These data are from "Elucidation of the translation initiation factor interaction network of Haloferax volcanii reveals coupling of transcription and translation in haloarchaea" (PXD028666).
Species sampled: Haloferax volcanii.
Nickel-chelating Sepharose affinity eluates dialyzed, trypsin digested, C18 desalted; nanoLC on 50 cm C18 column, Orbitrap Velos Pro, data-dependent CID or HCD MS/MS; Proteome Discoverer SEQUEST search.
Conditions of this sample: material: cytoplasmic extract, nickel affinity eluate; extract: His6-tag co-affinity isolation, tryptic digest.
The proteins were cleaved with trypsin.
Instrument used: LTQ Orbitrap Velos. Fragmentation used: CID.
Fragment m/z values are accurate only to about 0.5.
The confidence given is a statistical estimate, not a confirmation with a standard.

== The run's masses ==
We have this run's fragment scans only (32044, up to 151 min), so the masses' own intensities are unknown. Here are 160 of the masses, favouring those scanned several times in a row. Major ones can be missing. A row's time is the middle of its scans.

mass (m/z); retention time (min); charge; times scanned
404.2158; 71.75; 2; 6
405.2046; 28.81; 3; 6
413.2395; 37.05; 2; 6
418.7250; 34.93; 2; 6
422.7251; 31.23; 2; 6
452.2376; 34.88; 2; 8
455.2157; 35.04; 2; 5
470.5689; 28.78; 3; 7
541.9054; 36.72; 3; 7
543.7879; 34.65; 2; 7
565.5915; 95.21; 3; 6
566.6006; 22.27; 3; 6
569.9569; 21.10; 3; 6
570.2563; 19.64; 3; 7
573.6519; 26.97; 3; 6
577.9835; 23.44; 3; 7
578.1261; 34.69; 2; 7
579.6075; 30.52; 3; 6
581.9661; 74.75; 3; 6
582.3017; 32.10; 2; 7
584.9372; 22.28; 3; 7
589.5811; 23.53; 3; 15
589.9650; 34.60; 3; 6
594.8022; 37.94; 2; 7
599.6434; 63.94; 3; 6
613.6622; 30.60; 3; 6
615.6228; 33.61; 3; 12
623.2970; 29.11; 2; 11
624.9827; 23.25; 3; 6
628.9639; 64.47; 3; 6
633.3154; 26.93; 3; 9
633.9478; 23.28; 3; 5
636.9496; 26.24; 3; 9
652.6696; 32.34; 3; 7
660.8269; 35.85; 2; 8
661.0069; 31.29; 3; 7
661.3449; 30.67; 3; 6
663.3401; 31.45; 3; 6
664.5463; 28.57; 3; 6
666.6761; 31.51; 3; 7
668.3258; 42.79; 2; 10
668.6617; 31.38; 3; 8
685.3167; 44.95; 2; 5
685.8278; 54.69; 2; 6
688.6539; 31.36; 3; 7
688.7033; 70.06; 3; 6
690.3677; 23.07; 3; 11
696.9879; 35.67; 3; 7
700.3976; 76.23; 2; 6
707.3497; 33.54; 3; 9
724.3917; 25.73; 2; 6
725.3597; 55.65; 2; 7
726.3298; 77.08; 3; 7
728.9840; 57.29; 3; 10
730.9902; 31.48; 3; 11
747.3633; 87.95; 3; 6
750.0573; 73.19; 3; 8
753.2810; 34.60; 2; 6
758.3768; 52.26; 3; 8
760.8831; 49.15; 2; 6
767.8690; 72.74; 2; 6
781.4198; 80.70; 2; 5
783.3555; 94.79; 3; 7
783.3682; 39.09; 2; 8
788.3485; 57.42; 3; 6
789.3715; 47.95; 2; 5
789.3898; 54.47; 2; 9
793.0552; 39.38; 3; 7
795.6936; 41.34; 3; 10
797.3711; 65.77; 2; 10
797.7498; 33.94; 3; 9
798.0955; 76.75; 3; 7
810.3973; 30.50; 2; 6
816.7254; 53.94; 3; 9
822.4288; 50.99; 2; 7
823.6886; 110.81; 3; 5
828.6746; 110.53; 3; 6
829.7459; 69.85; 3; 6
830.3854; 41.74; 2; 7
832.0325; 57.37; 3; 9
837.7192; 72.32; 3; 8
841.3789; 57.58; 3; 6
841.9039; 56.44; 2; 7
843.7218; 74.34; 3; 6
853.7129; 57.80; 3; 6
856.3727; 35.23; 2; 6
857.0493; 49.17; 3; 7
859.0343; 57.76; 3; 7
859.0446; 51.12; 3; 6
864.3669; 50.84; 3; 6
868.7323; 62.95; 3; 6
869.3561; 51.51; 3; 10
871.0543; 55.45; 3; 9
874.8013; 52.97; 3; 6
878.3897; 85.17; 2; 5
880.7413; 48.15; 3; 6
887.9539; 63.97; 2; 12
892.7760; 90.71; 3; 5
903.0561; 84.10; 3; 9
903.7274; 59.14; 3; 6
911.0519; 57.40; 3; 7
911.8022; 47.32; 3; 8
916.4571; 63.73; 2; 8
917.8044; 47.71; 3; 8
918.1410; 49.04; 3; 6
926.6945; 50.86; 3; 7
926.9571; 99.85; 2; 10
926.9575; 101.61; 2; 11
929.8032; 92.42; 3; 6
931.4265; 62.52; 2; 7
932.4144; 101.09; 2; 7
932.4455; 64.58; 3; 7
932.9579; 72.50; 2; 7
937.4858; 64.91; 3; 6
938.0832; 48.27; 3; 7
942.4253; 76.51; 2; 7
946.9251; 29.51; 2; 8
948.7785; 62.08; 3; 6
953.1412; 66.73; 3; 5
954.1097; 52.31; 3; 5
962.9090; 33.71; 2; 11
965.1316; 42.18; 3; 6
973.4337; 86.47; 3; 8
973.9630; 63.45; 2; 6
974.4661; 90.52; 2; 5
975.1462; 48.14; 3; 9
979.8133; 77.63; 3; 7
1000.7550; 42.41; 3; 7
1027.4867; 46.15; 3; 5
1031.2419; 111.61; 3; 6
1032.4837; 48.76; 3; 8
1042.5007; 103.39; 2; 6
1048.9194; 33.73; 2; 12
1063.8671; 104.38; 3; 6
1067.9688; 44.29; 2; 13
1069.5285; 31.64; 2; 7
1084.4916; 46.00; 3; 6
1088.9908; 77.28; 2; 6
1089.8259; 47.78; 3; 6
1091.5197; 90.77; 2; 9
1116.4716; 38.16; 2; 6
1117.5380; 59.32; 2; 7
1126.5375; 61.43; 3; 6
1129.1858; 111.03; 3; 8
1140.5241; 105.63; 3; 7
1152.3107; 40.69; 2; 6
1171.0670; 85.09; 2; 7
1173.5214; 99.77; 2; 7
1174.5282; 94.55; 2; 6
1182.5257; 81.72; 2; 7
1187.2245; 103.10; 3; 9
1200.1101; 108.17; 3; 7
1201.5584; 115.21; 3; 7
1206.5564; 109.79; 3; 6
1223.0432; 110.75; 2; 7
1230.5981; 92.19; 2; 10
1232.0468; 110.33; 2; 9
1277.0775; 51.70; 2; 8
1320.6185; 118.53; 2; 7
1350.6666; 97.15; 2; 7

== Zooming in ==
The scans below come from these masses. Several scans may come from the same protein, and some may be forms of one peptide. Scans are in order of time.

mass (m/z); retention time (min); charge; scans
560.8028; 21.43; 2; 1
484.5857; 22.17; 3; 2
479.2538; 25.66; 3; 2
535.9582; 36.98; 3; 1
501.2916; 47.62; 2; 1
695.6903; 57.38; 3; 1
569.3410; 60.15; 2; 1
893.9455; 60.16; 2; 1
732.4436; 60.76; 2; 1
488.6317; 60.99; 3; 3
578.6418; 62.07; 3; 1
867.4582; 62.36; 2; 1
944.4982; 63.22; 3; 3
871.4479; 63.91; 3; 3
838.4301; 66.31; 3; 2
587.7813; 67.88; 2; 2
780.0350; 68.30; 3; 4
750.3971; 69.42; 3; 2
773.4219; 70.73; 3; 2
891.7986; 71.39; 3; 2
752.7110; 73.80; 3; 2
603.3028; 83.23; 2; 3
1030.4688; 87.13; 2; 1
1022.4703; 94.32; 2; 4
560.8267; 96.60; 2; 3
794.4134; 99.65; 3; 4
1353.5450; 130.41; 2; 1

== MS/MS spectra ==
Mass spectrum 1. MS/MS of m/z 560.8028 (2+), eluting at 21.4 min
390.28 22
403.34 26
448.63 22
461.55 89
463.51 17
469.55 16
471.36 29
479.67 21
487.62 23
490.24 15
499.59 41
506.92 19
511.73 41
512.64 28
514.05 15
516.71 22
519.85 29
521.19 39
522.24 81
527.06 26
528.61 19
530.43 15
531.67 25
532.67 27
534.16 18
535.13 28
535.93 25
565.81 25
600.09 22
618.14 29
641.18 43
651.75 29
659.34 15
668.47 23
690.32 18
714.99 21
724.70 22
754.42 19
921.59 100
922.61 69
Match: unknown

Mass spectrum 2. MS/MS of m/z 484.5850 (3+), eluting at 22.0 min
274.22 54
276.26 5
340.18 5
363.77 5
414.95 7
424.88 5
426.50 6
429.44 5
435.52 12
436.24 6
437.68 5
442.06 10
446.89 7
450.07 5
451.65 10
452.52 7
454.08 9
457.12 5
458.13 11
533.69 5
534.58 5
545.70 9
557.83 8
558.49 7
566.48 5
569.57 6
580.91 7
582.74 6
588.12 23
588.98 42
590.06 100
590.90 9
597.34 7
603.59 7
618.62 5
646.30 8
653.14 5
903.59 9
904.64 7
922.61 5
Match: M[+15.9949]KSAVYRGPGDVR
Match confidence: 0.60
Other contenders: another sequence or form, 0.40
Fragment matches:
274.22 → y2
276.26 → b2
451.65 → y8-H2O++ or y8-NH3++
545.70 → y10++
588.98 → y11++
590.06 → b11++
653.14 → y12++

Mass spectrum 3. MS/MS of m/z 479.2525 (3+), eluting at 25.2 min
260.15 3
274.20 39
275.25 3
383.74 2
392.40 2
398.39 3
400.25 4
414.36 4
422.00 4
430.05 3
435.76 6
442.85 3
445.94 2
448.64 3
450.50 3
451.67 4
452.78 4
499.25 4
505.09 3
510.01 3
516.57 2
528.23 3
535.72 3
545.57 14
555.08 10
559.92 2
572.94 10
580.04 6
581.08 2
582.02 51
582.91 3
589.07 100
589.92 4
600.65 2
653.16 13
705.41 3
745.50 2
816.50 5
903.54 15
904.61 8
Match: MKSAVYRGPGDVR
Match confidence: 0.90
Other contenders: none close
Fragment matches:
260.15 → b2
274.20 → y2
400.25 → b4-H2O
499.25 → b5-H2O
510.01 → y9++
545.57 → y10++
572.94 → b11-H2O++
582.02 → b11++
589.07 → y11++
653.16 → y12++

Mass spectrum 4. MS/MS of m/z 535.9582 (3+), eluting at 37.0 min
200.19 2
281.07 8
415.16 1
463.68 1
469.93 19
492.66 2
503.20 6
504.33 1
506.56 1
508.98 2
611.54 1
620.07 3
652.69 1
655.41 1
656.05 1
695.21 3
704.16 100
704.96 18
Match: AKPAGETATFKITDR
Match confidence: 0.90
Other contenders: none close
Fragment matches:
200.19 → b2
469.93 → y13+++
620.07 → y11++
655.41 → b7
704.16 → y13++

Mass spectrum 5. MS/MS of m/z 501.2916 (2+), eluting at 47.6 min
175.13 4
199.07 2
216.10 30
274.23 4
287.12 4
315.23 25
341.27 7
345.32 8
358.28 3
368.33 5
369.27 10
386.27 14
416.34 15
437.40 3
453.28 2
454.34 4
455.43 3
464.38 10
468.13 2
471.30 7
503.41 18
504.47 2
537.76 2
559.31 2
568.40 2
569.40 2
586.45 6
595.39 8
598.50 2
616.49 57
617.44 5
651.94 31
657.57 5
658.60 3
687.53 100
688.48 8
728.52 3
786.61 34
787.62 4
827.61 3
Match: TNVALSAAVR
Match confidence: 0.99
Other contenders: none close
Fragment matches:
175.13 → y1
199.07 → b2-NH3
216.10 → b2
274.23 → y2
315.23 → b3
345.32 → y3
358.28 → a4
368.33 → b4-H2O
369.27 → b4-NH3
386.27 → b4
416.34 → y4
503.41 → y5
504.47 → y5 isotope
568.40 → b6-H2O
586.45 → b6
598.50 → y6-H2O
616.49 → y6
617.44 → y6 isotope
657.57 → b7
658.60 → b7 isotope
687.53 → y7
688.48 → y7 isotope
728.52 → b8
786.61 → y8
787.62 → y8 isotope
827.61 → b9

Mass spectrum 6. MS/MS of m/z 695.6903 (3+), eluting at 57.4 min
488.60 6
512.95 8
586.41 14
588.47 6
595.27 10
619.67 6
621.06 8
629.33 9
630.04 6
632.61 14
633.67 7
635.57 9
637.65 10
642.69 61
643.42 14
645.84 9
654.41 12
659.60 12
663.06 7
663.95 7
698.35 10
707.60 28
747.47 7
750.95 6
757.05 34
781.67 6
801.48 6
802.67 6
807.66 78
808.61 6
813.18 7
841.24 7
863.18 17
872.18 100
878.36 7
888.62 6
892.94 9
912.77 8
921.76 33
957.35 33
Match: TAAVETVEPGVTAGDVDRAAR
Match confidence: 0.90
Other contenders: none close
Fragment matches:
588.47 → y5
642.69 → b14++ or y13++
654.41 → b7-H2O
698.35 → y14-H2O++
707.60 → y14++
757.05 → y15++
801.48 → b8
807.66 → y16++
863.18 → y17-H2O++
872.18 → y17++
921.76 → y18++
957.35 → y19++

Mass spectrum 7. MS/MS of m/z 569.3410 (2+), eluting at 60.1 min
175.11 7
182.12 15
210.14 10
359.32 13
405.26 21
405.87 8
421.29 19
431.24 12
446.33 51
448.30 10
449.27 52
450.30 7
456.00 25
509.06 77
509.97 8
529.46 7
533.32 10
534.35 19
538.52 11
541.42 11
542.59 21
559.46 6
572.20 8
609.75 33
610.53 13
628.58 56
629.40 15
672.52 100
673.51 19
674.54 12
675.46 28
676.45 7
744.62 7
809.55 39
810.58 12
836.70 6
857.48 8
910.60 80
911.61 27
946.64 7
Match: QVTHLLSLAR
Match confidence: 0.99
Other contenders: none close
Fragment matches:
175.11 → y1
210.14 → b2-H2O
359.32 → y3
405.26 → y7++
446.33 → y4
448.30 → b4-H2O
449.27 → b4-NH3
450.30 → b4-NH3 isotope
456.00 → y8++
541.42 → y5-H2O
559.46 → y5
672.52 → y6
673.51 → y6 isotope
675.46 → b6-NH3
676.45 → b6-NH3 isotope
809.55 → y7
810.58 → y7 isotope
910.60 → y8
911.61 → y8 isotope
946.64 → b9-NH3

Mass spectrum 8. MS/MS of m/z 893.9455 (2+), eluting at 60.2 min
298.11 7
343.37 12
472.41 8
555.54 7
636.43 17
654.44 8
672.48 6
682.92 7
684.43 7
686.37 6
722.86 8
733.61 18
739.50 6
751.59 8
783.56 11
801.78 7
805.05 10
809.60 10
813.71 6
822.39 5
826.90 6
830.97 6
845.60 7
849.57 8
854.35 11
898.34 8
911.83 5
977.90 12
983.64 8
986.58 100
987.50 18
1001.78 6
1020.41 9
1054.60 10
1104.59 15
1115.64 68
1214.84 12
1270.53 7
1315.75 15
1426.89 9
Match: TAAVETVEPGVTAGDVDR
Match confidence: 0.90
Other contenders: none close
Fragment matches:
343.37 → b4
472.41 → b5
555.54 → b6-H2O
654.44 → b7-H2O
672.48 → b7
722.86 → y14++
733.61 → y7
783.56 → b8-H2O
898.34 → b9
986.58 → y10
987.50 → y10 isotope
1054.60 → b11
1115.64 → y11
1214.84 → y12
1315.75 → y13
1426.89 → y14-H2O

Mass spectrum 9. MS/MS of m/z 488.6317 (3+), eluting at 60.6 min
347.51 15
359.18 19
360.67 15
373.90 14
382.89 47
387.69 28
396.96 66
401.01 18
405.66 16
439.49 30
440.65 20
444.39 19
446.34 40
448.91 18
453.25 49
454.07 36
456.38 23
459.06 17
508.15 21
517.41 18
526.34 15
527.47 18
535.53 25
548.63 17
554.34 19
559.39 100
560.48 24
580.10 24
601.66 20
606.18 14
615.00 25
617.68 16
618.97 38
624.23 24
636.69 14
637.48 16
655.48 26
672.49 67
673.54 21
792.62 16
Compared with scan 7, the neutral mass is about 326.21 Da heavier. The peaks in common include scan 7's y3, y4, y5 and y6.
Match: VARQVTHLLSLAR
Match confidence: 0.99
Other contenders: none close
Fragment matches:
359.18 → y3
396.96 → b7++
446.34 → y4
453.25 → b8++
526.34 → a5
554.34 → b5
559.39 → y5
560.48 → y5 isotope
655.48 → b6 or y6-NH3
672.49 → y6
673.54 → y6 isotope

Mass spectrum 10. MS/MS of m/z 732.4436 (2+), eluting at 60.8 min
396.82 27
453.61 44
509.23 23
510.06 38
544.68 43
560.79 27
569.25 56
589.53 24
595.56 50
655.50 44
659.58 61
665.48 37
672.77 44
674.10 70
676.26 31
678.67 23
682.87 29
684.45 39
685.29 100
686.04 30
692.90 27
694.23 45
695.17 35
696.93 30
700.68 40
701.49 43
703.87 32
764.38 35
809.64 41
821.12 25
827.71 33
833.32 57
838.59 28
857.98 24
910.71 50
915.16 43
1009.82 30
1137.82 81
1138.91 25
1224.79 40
Match: VARQVTHLLSLAR
Match confidence: 0.99
Other contenders: none close
Fragment matches:
510.06 → b9++
655.50 → b6
682.87 → y12++
809.64 → y7
910.71 → y8
1009.82 → y9
1137.82 → y10
1138.91 → y10 isotope

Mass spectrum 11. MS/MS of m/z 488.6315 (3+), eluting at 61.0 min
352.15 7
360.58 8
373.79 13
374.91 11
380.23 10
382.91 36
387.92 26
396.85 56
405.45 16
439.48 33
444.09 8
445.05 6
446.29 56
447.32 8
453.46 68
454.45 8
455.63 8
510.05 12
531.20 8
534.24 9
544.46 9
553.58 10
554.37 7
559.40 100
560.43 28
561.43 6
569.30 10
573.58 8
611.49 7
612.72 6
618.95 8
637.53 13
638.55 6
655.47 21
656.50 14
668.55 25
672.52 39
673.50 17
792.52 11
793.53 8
The same precursor as scan 9 and at about the same time. Shared peaks include scan 9's b7++, b8++, y4, y5 and y6.
Match: VARQVTHLLSLAR
Match confidence: 0.99
Other contenders: none close
Fragment matches:
380.23 → y10+++
387.92 → b7-H2O++
396.85 → b7++
405.45 → y7++
446.29 → y4
447.32 → y4 isotope
453.46 → b8++
510.05 → b9++
544.46 → b10-H2O++
553.58 → b10++
559.40 → y5
560.43 → y5 isotope
569.30 → y10++
655.47 → b6
672.52 → y6
673.50 → y6 isotope
792.52 → b7

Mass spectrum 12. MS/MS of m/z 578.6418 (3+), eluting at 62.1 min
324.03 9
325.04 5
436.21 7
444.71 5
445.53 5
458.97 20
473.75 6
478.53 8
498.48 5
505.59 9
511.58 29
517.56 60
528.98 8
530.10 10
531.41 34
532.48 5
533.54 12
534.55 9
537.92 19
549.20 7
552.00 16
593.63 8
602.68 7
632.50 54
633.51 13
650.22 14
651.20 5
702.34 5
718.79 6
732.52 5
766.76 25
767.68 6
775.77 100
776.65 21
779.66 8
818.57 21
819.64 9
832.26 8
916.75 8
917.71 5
Match: ALGGHTLEHWTGTVVR
Match confidence: 0.99
Other contenders: none close
Fragment matches:
436.21 → b5
458.97 → b9++
478.53 → y8++
498.48 → y13+++
517.56 → y14+++
531.41 → y5
532.48 → y5 isotope
552.00 → b10++
602.68 → b11++
632.50 → y6
633.51 → y6 isotope
650.22 → y11++
718.79 → y12++
775.77 → y14++
779.66 → b8
818.57 → y7
819.64 → y7 isotope
832.26 → y15++
916.75 → b9
917.71 → b9 isotope

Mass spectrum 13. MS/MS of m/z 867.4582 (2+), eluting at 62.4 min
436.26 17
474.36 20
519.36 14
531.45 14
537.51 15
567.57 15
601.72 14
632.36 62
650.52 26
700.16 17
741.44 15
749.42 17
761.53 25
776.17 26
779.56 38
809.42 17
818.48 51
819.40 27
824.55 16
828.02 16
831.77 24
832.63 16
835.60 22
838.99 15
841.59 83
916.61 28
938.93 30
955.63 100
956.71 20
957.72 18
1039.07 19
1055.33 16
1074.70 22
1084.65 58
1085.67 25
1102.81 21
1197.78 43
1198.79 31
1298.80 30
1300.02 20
The same neutral mass as scan 12, at another charge and at about the same time. Recurring here: that scan's b5, b8, b9, y5, y6 and y7.
Match: ALGGHTLEHWTGTVVR
Match confidence: 0.99
Other contenders: none close
Fragment matches:
436.26 → b5
474.36 → y4
519.36 → b6-H2O
531.45 → y5
537.51 → b6
632.36 → y6
650.52 → b7
761.53 → b8-H2O
779.56 → b8
818.48 → y7
819.40 → y7 isotope
916.61 → b9
955.63 → y8
956.71 → y8 isotope
1074.70 → a10
1084.65 → y9
1085.67 → y9 isotope
1197.78 → y10
1198.79 → y10 isotope
1298.80 → y11

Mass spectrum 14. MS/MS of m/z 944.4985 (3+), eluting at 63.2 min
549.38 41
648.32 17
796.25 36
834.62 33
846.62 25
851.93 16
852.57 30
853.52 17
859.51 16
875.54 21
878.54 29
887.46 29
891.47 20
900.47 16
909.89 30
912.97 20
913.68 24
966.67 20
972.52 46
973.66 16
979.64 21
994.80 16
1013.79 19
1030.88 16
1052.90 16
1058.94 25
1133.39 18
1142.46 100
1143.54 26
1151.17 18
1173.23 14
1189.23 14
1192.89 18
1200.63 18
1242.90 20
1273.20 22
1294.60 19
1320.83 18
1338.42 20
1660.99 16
Match: IIAVGHHEDRLEVARELGATDTVSSR
Match confidence: 0.90
Other contenders: none close
Fragment matches:
549.38 → y5
796.25 → y15++
852.57 → y16++
875.54 → y9-H2O
913.68 → b16++
972.52 → b9
973.66 → b9 isotope
1052.90 → y19++
1142.46 → b21++
1192.89 → b22++

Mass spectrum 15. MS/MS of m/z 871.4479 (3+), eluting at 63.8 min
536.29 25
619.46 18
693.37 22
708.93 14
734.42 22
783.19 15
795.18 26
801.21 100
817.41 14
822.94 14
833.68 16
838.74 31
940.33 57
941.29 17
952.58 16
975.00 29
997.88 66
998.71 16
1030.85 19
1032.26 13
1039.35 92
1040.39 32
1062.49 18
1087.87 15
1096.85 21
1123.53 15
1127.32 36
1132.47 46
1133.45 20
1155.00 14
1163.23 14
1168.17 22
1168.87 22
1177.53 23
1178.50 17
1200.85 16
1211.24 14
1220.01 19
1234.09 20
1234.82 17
Match: VLHADGTVVRVPERYADDEETLK
Match confidence: 0.90
Other contenders: none close
Fragment matches:
536.29 → b5
619.46 → y5
693.37 → y18+++
734.42 → y6
783.19 → y13++
801.21 → y21+++
822.94 → b22+++
838.74 → y22+++
940.33 → b17++
997.88 → b18++
1039.35 → y18++
1062.49 → b19++
1096.85 → y19++
1132.47 → y20++
1168.17 → b21-H2O++
1177.53 → b21++
1200.85 → y21++
1234.09 → b22++

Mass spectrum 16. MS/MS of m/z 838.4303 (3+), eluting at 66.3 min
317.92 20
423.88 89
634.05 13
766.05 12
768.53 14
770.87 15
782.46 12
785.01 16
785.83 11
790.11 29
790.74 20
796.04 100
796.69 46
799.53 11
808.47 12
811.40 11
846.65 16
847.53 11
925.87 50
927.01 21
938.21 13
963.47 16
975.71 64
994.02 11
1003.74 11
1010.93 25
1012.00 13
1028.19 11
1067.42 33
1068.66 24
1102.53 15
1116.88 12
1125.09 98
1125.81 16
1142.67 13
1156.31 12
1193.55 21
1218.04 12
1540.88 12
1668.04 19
Match: KHDLAVVLTNQVYADPDSDRTR
Match confidence: 0.90
Other contenders: none close
Fragment matches:
317.92 → y5++
423.88 → y7++
796.04 → y21+++
846.65 → y7
847.53 → y7 isotope
925.87 → y16++
1010.93 → y18++
1067.42 → y19++
1193.55 → y21++
1668.04 → b15

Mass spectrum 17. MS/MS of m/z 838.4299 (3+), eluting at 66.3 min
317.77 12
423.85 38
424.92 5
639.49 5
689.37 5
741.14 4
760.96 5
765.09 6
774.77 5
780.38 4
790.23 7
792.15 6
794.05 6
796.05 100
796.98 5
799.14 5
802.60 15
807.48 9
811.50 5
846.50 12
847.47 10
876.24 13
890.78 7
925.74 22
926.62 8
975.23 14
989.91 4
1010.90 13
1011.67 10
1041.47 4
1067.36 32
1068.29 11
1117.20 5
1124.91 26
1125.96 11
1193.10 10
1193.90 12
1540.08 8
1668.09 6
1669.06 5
The same precursor as scan 16 and at about the same time. Shared peaks include that scan's y5++, y7, y7++, y16++, y18++, y19++, y21++ and y21+++.
Match: KHDLAVVLTNQVYADPDSDRTR
Match confidence: 0.99
Other contenders: none close
Fragment matches:
317.77 → y5++
423.85 → y7++
796.05 → y21+++
846.50 → y7
876.24 → y15++
925.74 → y16++
975.23 → y17++ or b18-H2O++
1010.90 → y18++
1041.47 → b19++
1067.36 → y19++
1124.91 → y20++
1193.10 → y21++
1668.09 → b15
1669.06 → b15 isotope

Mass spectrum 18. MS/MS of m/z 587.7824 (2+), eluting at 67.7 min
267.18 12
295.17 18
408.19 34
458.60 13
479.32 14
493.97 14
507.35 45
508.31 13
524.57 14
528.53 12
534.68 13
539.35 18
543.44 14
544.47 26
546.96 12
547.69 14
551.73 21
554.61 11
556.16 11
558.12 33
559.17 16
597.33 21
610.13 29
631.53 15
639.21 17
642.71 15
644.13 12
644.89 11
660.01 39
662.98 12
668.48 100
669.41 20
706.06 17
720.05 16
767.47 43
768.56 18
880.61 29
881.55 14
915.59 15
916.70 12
Match: MYLVAYDGSR
Match confidence: 0.90
Other contenders: none close
Fragment matches:
267.18 → a2
295.17 → b2
408.19 → b3
479.32 → a4
507.35 → b4
508.31 → b4 isotope
597.33 → y5
668.48 → y6
669.41 → y6 isotope
767.47 → y7
768.56 → y7 isotope
880.61 → y8
881.55 → y8 isotope

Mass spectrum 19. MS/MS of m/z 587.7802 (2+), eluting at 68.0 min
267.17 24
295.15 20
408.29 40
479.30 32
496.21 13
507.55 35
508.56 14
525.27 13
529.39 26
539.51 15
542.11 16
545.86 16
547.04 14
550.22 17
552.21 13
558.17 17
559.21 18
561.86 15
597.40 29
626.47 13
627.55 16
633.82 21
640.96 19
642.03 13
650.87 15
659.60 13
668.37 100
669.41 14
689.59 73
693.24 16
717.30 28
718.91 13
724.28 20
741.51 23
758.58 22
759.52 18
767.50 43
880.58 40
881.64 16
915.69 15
The same precursor as scan 18 and at about the same time. The peaks in common include that scan's b2, b3, b4, y5, y6, y7 and y8.
Match: MYLVAYDGSR
Match confidence: 0.99
Other contenders: none close
Fragment matches:
267.17 → a2
295.15 → b2
408.29 → b3
479.30 → a4
507.55 → b4
508.56 → b4 isotope
597.40 → y5
668.37 → y6
669.41 → y6 isotope
741.51 → b6
767.50 → y7
880.58 → y8
881.64 → y8 isotope

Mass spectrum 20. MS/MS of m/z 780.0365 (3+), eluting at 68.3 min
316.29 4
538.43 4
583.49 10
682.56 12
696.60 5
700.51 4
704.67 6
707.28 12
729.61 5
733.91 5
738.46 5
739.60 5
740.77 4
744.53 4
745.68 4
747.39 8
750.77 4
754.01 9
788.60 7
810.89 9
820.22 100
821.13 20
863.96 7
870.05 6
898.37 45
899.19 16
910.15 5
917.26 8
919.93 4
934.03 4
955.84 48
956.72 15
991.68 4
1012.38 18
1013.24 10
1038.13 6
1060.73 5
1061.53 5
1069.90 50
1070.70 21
Match: TVDLDGVPEGYQAM[+15.9949]DDREAIK
Match confidence: 0.90
Other contenders: none close
Fragment matches:
316.29 → b3
700.51 → b7
707.28 → y12++
810.89 → y14-H2O++
820.22 → y14++
898.37 → y16++
955.84 → y17++
1012.38 → y18++
1069.90 → y19++

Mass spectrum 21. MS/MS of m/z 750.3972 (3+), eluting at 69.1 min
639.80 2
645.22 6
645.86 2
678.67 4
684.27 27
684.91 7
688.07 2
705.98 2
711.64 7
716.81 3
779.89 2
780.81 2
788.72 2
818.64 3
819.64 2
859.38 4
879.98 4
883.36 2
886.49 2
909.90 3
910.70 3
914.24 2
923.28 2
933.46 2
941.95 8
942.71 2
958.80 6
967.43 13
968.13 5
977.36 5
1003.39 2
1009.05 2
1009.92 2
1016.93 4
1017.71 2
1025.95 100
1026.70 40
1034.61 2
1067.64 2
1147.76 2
Against scan 4, the neutral mass is about 643.32 Da heavier. Moved by the same mass, divided by the ion's charge: that scan's y11++ to 941.95 (y18++ here), y13++ to 1025.95 (y20++ here), y13+++ to 684.27 (y20+++ here).
Match: AKPAGETATFKITDRGLSATDV
Match confidence: 0.99
Other contenders: none close
Fragment matches:
684.27 → y20+++
941.95 → y18++
958.80 → b19++
1025.95 → y20++
1034.61 → y10
1147.76 → y11

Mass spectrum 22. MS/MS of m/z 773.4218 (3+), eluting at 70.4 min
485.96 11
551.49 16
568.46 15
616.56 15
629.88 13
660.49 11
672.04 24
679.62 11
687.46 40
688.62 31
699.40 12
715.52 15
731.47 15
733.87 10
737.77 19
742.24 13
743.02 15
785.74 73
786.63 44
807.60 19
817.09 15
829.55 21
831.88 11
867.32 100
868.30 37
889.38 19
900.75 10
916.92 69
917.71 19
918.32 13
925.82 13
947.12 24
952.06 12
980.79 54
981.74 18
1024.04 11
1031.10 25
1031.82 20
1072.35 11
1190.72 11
Match: GTVTQVYGPSAAGKTNVALSAAVR
Match confidence: 0.90
Other contenders: none close
Fragment matches:
568.46 → b6-H2O
616.56 → y6
687.46 → y7
731.47 → b7-H2O
785.74 → y17++
807.60 → b17-H2O++
867.32 → y18++
900.75 → y9
916.92 → y19++
952.06 → b20++
980.79 → y20++
1031.10 → y21++

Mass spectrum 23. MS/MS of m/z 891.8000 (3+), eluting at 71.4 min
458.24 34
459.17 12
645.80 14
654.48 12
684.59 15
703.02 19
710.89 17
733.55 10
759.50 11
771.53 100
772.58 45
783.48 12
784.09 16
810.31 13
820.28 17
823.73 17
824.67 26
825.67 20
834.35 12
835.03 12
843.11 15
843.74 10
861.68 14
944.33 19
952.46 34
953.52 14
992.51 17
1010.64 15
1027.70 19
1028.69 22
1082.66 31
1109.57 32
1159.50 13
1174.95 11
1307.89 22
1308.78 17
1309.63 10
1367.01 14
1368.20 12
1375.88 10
Match: GPGDVRIEEKPEPELQQPTDAVIR
Match confidence: 0.90
Other contenders: none close
Fragment matches:
458.24 → y4
459.17 → y4 isotope
654.48 → b12++
703.02 → b13++
771.53 → y7
772.58 → y7 isotope
783.48 → y20+++
952.46 → b17++
1010.64 → y9-NH3
1027.70 → y9
1307.89 → b12
1367.01 → y12
1368.20 → y12 isotope

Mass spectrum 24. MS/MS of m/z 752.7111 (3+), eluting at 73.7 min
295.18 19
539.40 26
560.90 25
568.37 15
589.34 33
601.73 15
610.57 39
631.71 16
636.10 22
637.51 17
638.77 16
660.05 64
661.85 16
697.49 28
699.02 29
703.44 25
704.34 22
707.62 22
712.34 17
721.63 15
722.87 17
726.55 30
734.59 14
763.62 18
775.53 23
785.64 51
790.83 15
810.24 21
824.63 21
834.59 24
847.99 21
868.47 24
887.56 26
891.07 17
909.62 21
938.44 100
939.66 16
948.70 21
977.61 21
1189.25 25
Match: KHDLAVVLTNQVYADPDSDR
Match confidence: 0.90
Other contenders: none close
Fragment matches:
295.18 → y5++
589.34 → y5
610.57 → b11++
660.05 → b12++
704.34 → y6
763.62 → b7
834.59 → b15++
938.44 → y8
977.61 → b9

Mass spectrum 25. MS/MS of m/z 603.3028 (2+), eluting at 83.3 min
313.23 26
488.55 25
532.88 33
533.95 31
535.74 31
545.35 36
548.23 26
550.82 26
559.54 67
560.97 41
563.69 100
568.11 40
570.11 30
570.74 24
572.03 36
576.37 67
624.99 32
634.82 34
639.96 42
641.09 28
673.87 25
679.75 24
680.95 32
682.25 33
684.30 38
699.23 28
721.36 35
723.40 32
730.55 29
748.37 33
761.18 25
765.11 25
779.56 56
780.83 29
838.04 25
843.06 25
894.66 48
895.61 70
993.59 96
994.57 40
Match: VLVDDTMWAR
Match confidence: 0.60
Other contenders: another sequence or form, 0.40
Fragment matches:
488.55 → y8-H2O++
563.69 → y4
779.56 → y6
894.66 → y7
993.59 → y8
994.57 → y8 isotope

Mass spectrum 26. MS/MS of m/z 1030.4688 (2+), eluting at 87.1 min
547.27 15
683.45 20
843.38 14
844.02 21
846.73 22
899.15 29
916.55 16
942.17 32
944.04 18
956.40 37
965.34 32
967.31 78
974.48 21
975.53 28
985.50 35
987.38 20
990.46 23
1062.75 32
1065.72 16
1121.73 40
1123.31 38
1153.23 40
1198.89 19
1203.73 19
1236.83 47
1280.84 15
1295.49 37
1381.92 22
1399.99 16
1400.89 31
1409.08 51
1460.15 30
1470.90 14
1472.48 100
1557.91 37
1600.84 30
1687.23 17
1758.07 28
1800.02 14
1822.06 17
Match: LM[+15.9949]ISEAYDFEDQEQAVR
Match confidence: 0.90
Other contenders: none close
Fragment matches:
844.02 → y14++
974.48 → y8
1121.73 → y9
1236.83 → y10
1399.99 → y11
1470.90 → y12
1800.02 → y15

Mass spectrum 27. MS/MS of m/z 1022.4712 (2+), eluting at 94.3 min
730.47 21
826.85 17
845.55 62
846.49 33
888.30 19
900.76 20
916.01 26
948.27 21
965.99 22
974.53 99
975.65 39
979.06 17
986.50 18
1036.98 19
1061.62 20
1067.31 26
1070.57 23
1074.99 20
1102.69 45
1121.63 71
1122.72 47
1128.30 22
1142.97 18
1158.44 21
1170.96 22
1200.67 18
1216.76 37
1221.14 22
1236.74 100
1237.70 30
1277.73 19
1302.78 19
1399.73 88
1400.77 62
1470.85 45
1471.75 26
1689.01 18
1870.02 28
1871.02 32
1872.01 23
Compared with scan 26, this peptide measures about 16.00 Da lighter. Shared peaks include scan 26's y8, y9, y10, y11 and y12.
Match: LMISEAYDFEDQEQAVR
Match confidence: 0.99
Other contenders: none close
Fragment matches:
730.47 → y6
845.55 → y7
846.49 → y7 isotope
900.76 → y15++
965.99 → y16++
974.53 → y8
975.65 → y8 isotope
1070.57 → b9
1121.63 → y9
1122.72 → y9 isotope
1236.74 → y10
1237.70 → y10 isotope
1399.73 → y11
1400.77 → y11 isotope
1470.85 → y12
1471.75 → y12 isotope
1870.02 → b16
1871.02 → b16 isotope

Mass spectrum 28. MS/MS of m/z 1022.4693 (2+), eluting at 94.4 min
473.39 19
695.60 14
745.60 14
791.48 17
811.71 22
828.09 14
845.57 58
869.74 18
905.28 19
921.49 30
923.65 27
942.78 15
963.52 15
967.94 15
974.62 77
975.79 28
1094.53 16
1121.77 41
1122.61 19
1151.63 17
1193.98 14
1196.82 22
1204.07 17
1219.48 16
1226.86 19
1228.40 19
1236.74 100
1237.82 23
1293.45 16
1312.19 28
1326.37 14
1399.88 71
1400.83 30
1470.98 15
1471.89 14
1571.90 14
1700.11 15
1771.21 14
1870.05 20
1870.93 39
The same precursor as scan 27 and at about the same time. Recurring here: that scan's b16, y7, y8, y9, y10, y11 and y12.
Match: LMISEAYDFEDQEQAVR
Match confidence: 0.99
Other contenders: none close
Fragment matches:
473.39 → y4
845.57 → y7
923.65 → b8
974.62 → y8
975.79 → y8 isotope
1121.77 → y9
1122.61 → y9 isotope
1236.74 → y10
1237.82 → y10 isotope
1399.88 → y11
1400.83 → y11 isotope
1470.98 → y12
1471.89 → y12 isotope
1571.90 → b13
1870.05 → b16

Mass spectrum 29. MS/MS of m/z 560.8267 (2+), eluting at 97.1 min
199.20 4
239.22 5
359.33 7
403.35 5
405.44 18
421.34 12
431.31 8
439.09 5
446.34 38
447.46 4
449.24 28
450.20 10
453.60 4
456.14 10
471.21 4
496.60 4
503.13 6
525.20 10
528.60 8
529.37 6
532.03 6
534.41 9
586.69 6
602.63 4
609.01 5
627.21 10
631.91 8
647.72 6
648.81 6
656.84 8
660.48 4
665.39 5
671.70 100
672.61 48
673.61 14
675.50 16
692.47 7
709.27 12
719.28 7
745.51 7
Compared with scan 7, this peptide measures about 17.03 Da lighter. Recurring here: scan 7's y3, y4, y7++ and y8++.
Match: [-17.0265]-QVTHLLSLAR
Match confidence: 0.95
Other contenders: none close
Fragment matches:
359.33 → y3
405.44 → y7++
421.34 → a4
431.31 → b4-H2O
446.34 → y4
447.46 → y4 isotope
449.24 → b4
450.20 → b4 isotope
456.14 → y8++
534.41 → a5
675.50 → b6
745.51 → b7-NH3

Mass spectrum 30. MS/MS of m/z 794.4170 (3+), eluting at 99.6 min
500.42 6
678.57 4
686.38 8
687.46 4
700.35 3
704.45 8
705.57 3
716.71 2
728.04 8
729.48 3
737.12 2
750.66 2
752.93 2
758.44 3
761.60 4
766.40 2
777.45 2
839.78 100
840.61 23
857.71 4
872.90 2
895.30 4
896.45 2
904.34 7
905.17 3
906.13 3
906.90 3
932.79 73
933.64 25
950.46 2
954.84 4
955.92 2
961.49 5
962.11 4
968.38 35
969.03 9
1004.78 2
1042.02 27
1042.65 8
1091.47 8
Match: TVVFAGEPPAEFAEVHGVVQAAR
Match confidence: 0.90
Other contenders: none close
Fragment matches:
686.38 → b7-H2O
687.46 → b7-H2O isotope
700.35 → y7
704.45 → b7
705.57 → b7 isotope
839.78 → y16++
932.79 → y18++
968.38 → y19++
969.03 → b19++
1042.02 → y20++
1091.47 → y21++

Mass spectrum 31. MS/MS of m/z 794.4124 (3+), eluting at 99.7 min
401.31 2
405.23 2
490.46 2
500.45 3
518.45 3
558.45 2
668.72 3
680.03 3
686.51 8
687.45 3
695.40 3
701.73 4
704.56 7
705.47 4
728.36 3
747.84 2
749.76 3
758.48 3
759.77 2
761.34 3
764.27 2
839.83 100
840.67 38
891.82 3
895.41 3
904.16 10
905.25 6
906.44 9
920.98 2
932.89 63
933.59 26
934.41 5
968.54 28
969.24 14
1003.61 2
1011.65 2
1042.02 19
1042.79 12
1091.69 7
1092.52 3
The same precursor as scan 30 and at about the same time. The peaks in common include scan 30's b7, b19++, y16++, y18++ and y20++.
Match: TVVFAGEPPAEFAEVHGVVQAAR
Match confidence: 0.60
Other contenders: another sequence or form, 0.40
Fragment matches:
518.45 → b5
704.56 → b7
705.47 → b7 isotope
839.83 → y16++
904.16 → y17++
932.89 → y18++
969.24 → b19++
1042.02 → y20++

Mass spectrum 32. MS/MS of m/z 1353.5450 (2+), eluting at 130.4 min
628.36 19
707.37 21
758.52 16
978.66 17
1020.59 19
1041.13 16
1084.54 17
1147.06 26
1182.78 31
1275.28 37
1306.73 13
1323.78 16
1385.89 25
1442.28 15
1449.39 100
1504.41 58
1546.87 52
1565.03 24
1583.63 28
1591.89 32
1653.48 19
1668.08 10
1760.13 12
Match: unknown

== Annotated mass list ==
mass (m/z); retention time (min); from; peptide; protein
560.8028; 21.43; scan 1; unknown; -
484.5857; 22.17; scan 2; M[+15.9949]KSAVYRGPGDVR (uncertain); Zinc-dependent alcohol dehydrogenase family protein (A0A8T5CX06), if the peptide is right
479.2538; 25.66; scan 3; MKSAVYRGPGDVR; Zinc-dependent alcohol dehydrogenase family protein (A0A8T5CX06)
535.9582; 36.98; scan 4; AKPAGETATFKITDR; radB
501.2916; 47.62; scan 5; TNVALSAAVR; radB
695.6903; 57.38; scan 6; TAAVETVEPGVTAGDVDRAAR; Aminopeptidase P family protein (A0A8T5CEB5)
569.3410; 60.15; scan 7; QVTHLLSLAR; radB
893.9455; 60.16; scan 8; TAAVETVEPGVTAGDVDR; Aminopeptidase P family protein (A0A8T5CEB5)
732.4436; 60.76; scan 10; VARQVTHLLSLAR; radB
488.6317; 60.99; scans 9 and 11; VARQVTHLLSLAR; radB
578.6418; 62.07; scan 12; ALGGHTLEHWTGTVVR; radB
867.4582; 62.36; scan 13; ALGGHTLEHWTGTVVR; radB
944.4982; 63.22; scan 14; IIAVGHHEDRLEVARELGATDTVSSR; Zinc-dependent alcohol dehydrogenase family protein (A0A8T5CX06)
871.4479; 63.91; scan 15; VLHADGTVVRVPERYADDEETLK; Zinc-dependent alcohol dehydrogenase family protein (A0A8T5CX06)
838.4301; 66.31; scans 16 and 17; KHDLAVVLTNQVYADPDSDRTR; radB
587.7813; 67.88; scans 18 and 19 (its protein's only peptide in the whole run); MYLVAYDGSR; Universal stress protein (A0A8T5CDK5) (rests on one peptide)
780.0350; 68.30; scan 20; TVDLDGVPEGYQAM[+15.9949]DDREAIK; Zinc-dependent alcohol dehydrogenase family protein (A0A8T5CX06)
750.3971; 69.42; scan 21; AKPAGETATFKITDRGLSATDV; radB
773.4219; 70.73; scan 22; GTVTQVYGPSAAGKTNVALSAAVR; radB
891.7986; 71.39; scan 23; GPGDVRIEEKPEPELQQPTDAVIR; Zinc-dependent alcohol dehydrogenase family protein (A0A8T5CX06)
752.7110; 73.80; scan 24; KHDLAVVLTNQVYADPDSDR; radB
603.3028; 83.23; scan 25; VLVDDTMWAR (uncertain); Aminopeptidase P family protein (A0A8T5CEB5), if the peptide is right
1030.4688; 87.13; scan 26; LM[+15.9949]ISEAYDFEDQEQAVR; radB
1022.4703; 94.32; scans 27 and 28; LMISEAYDFEDQEQAVR; radB
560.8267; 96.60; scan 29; [-17.0265]-QVTHLLSLAR; radB
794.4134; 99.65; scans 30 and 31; TVVFAGEPPAEFAEVHGVVQAAR; Aminopeptidase P family protein (A0A8T5CEB5)
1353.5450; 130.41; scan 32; unknown; -

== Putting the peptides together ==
- Scans 3, 14, 15, 20 and 23: 5 peptides of Zinc-dependent alcohol dehydrogenase family protein (JK351_03085, A0A8T5CX06). These scans cover residues 1-31, 126-148, 199-224 and 322-342 of its 349 residues. Scan 2 may belong here too.
- Scans 4, 5, 7, 9, 10, 11, 12, 13, 16, 17, 21, 22, 24, 26, 27, 28 and 29: 10 peptides of DNA repair and recombination protein RadB (radB, D4GWN1). These scans cover residues 23-46, 86-102, 140-190 and 208-229 of its 229 residues.
- Scans 6, 8 and 30: 3 peptides of Aminopeptidase P family protein (JK351_10465, A0A8T5CEB5). These scans cover residues 242-285 of its 368 residues. Scans 25 and 31 may belong here too.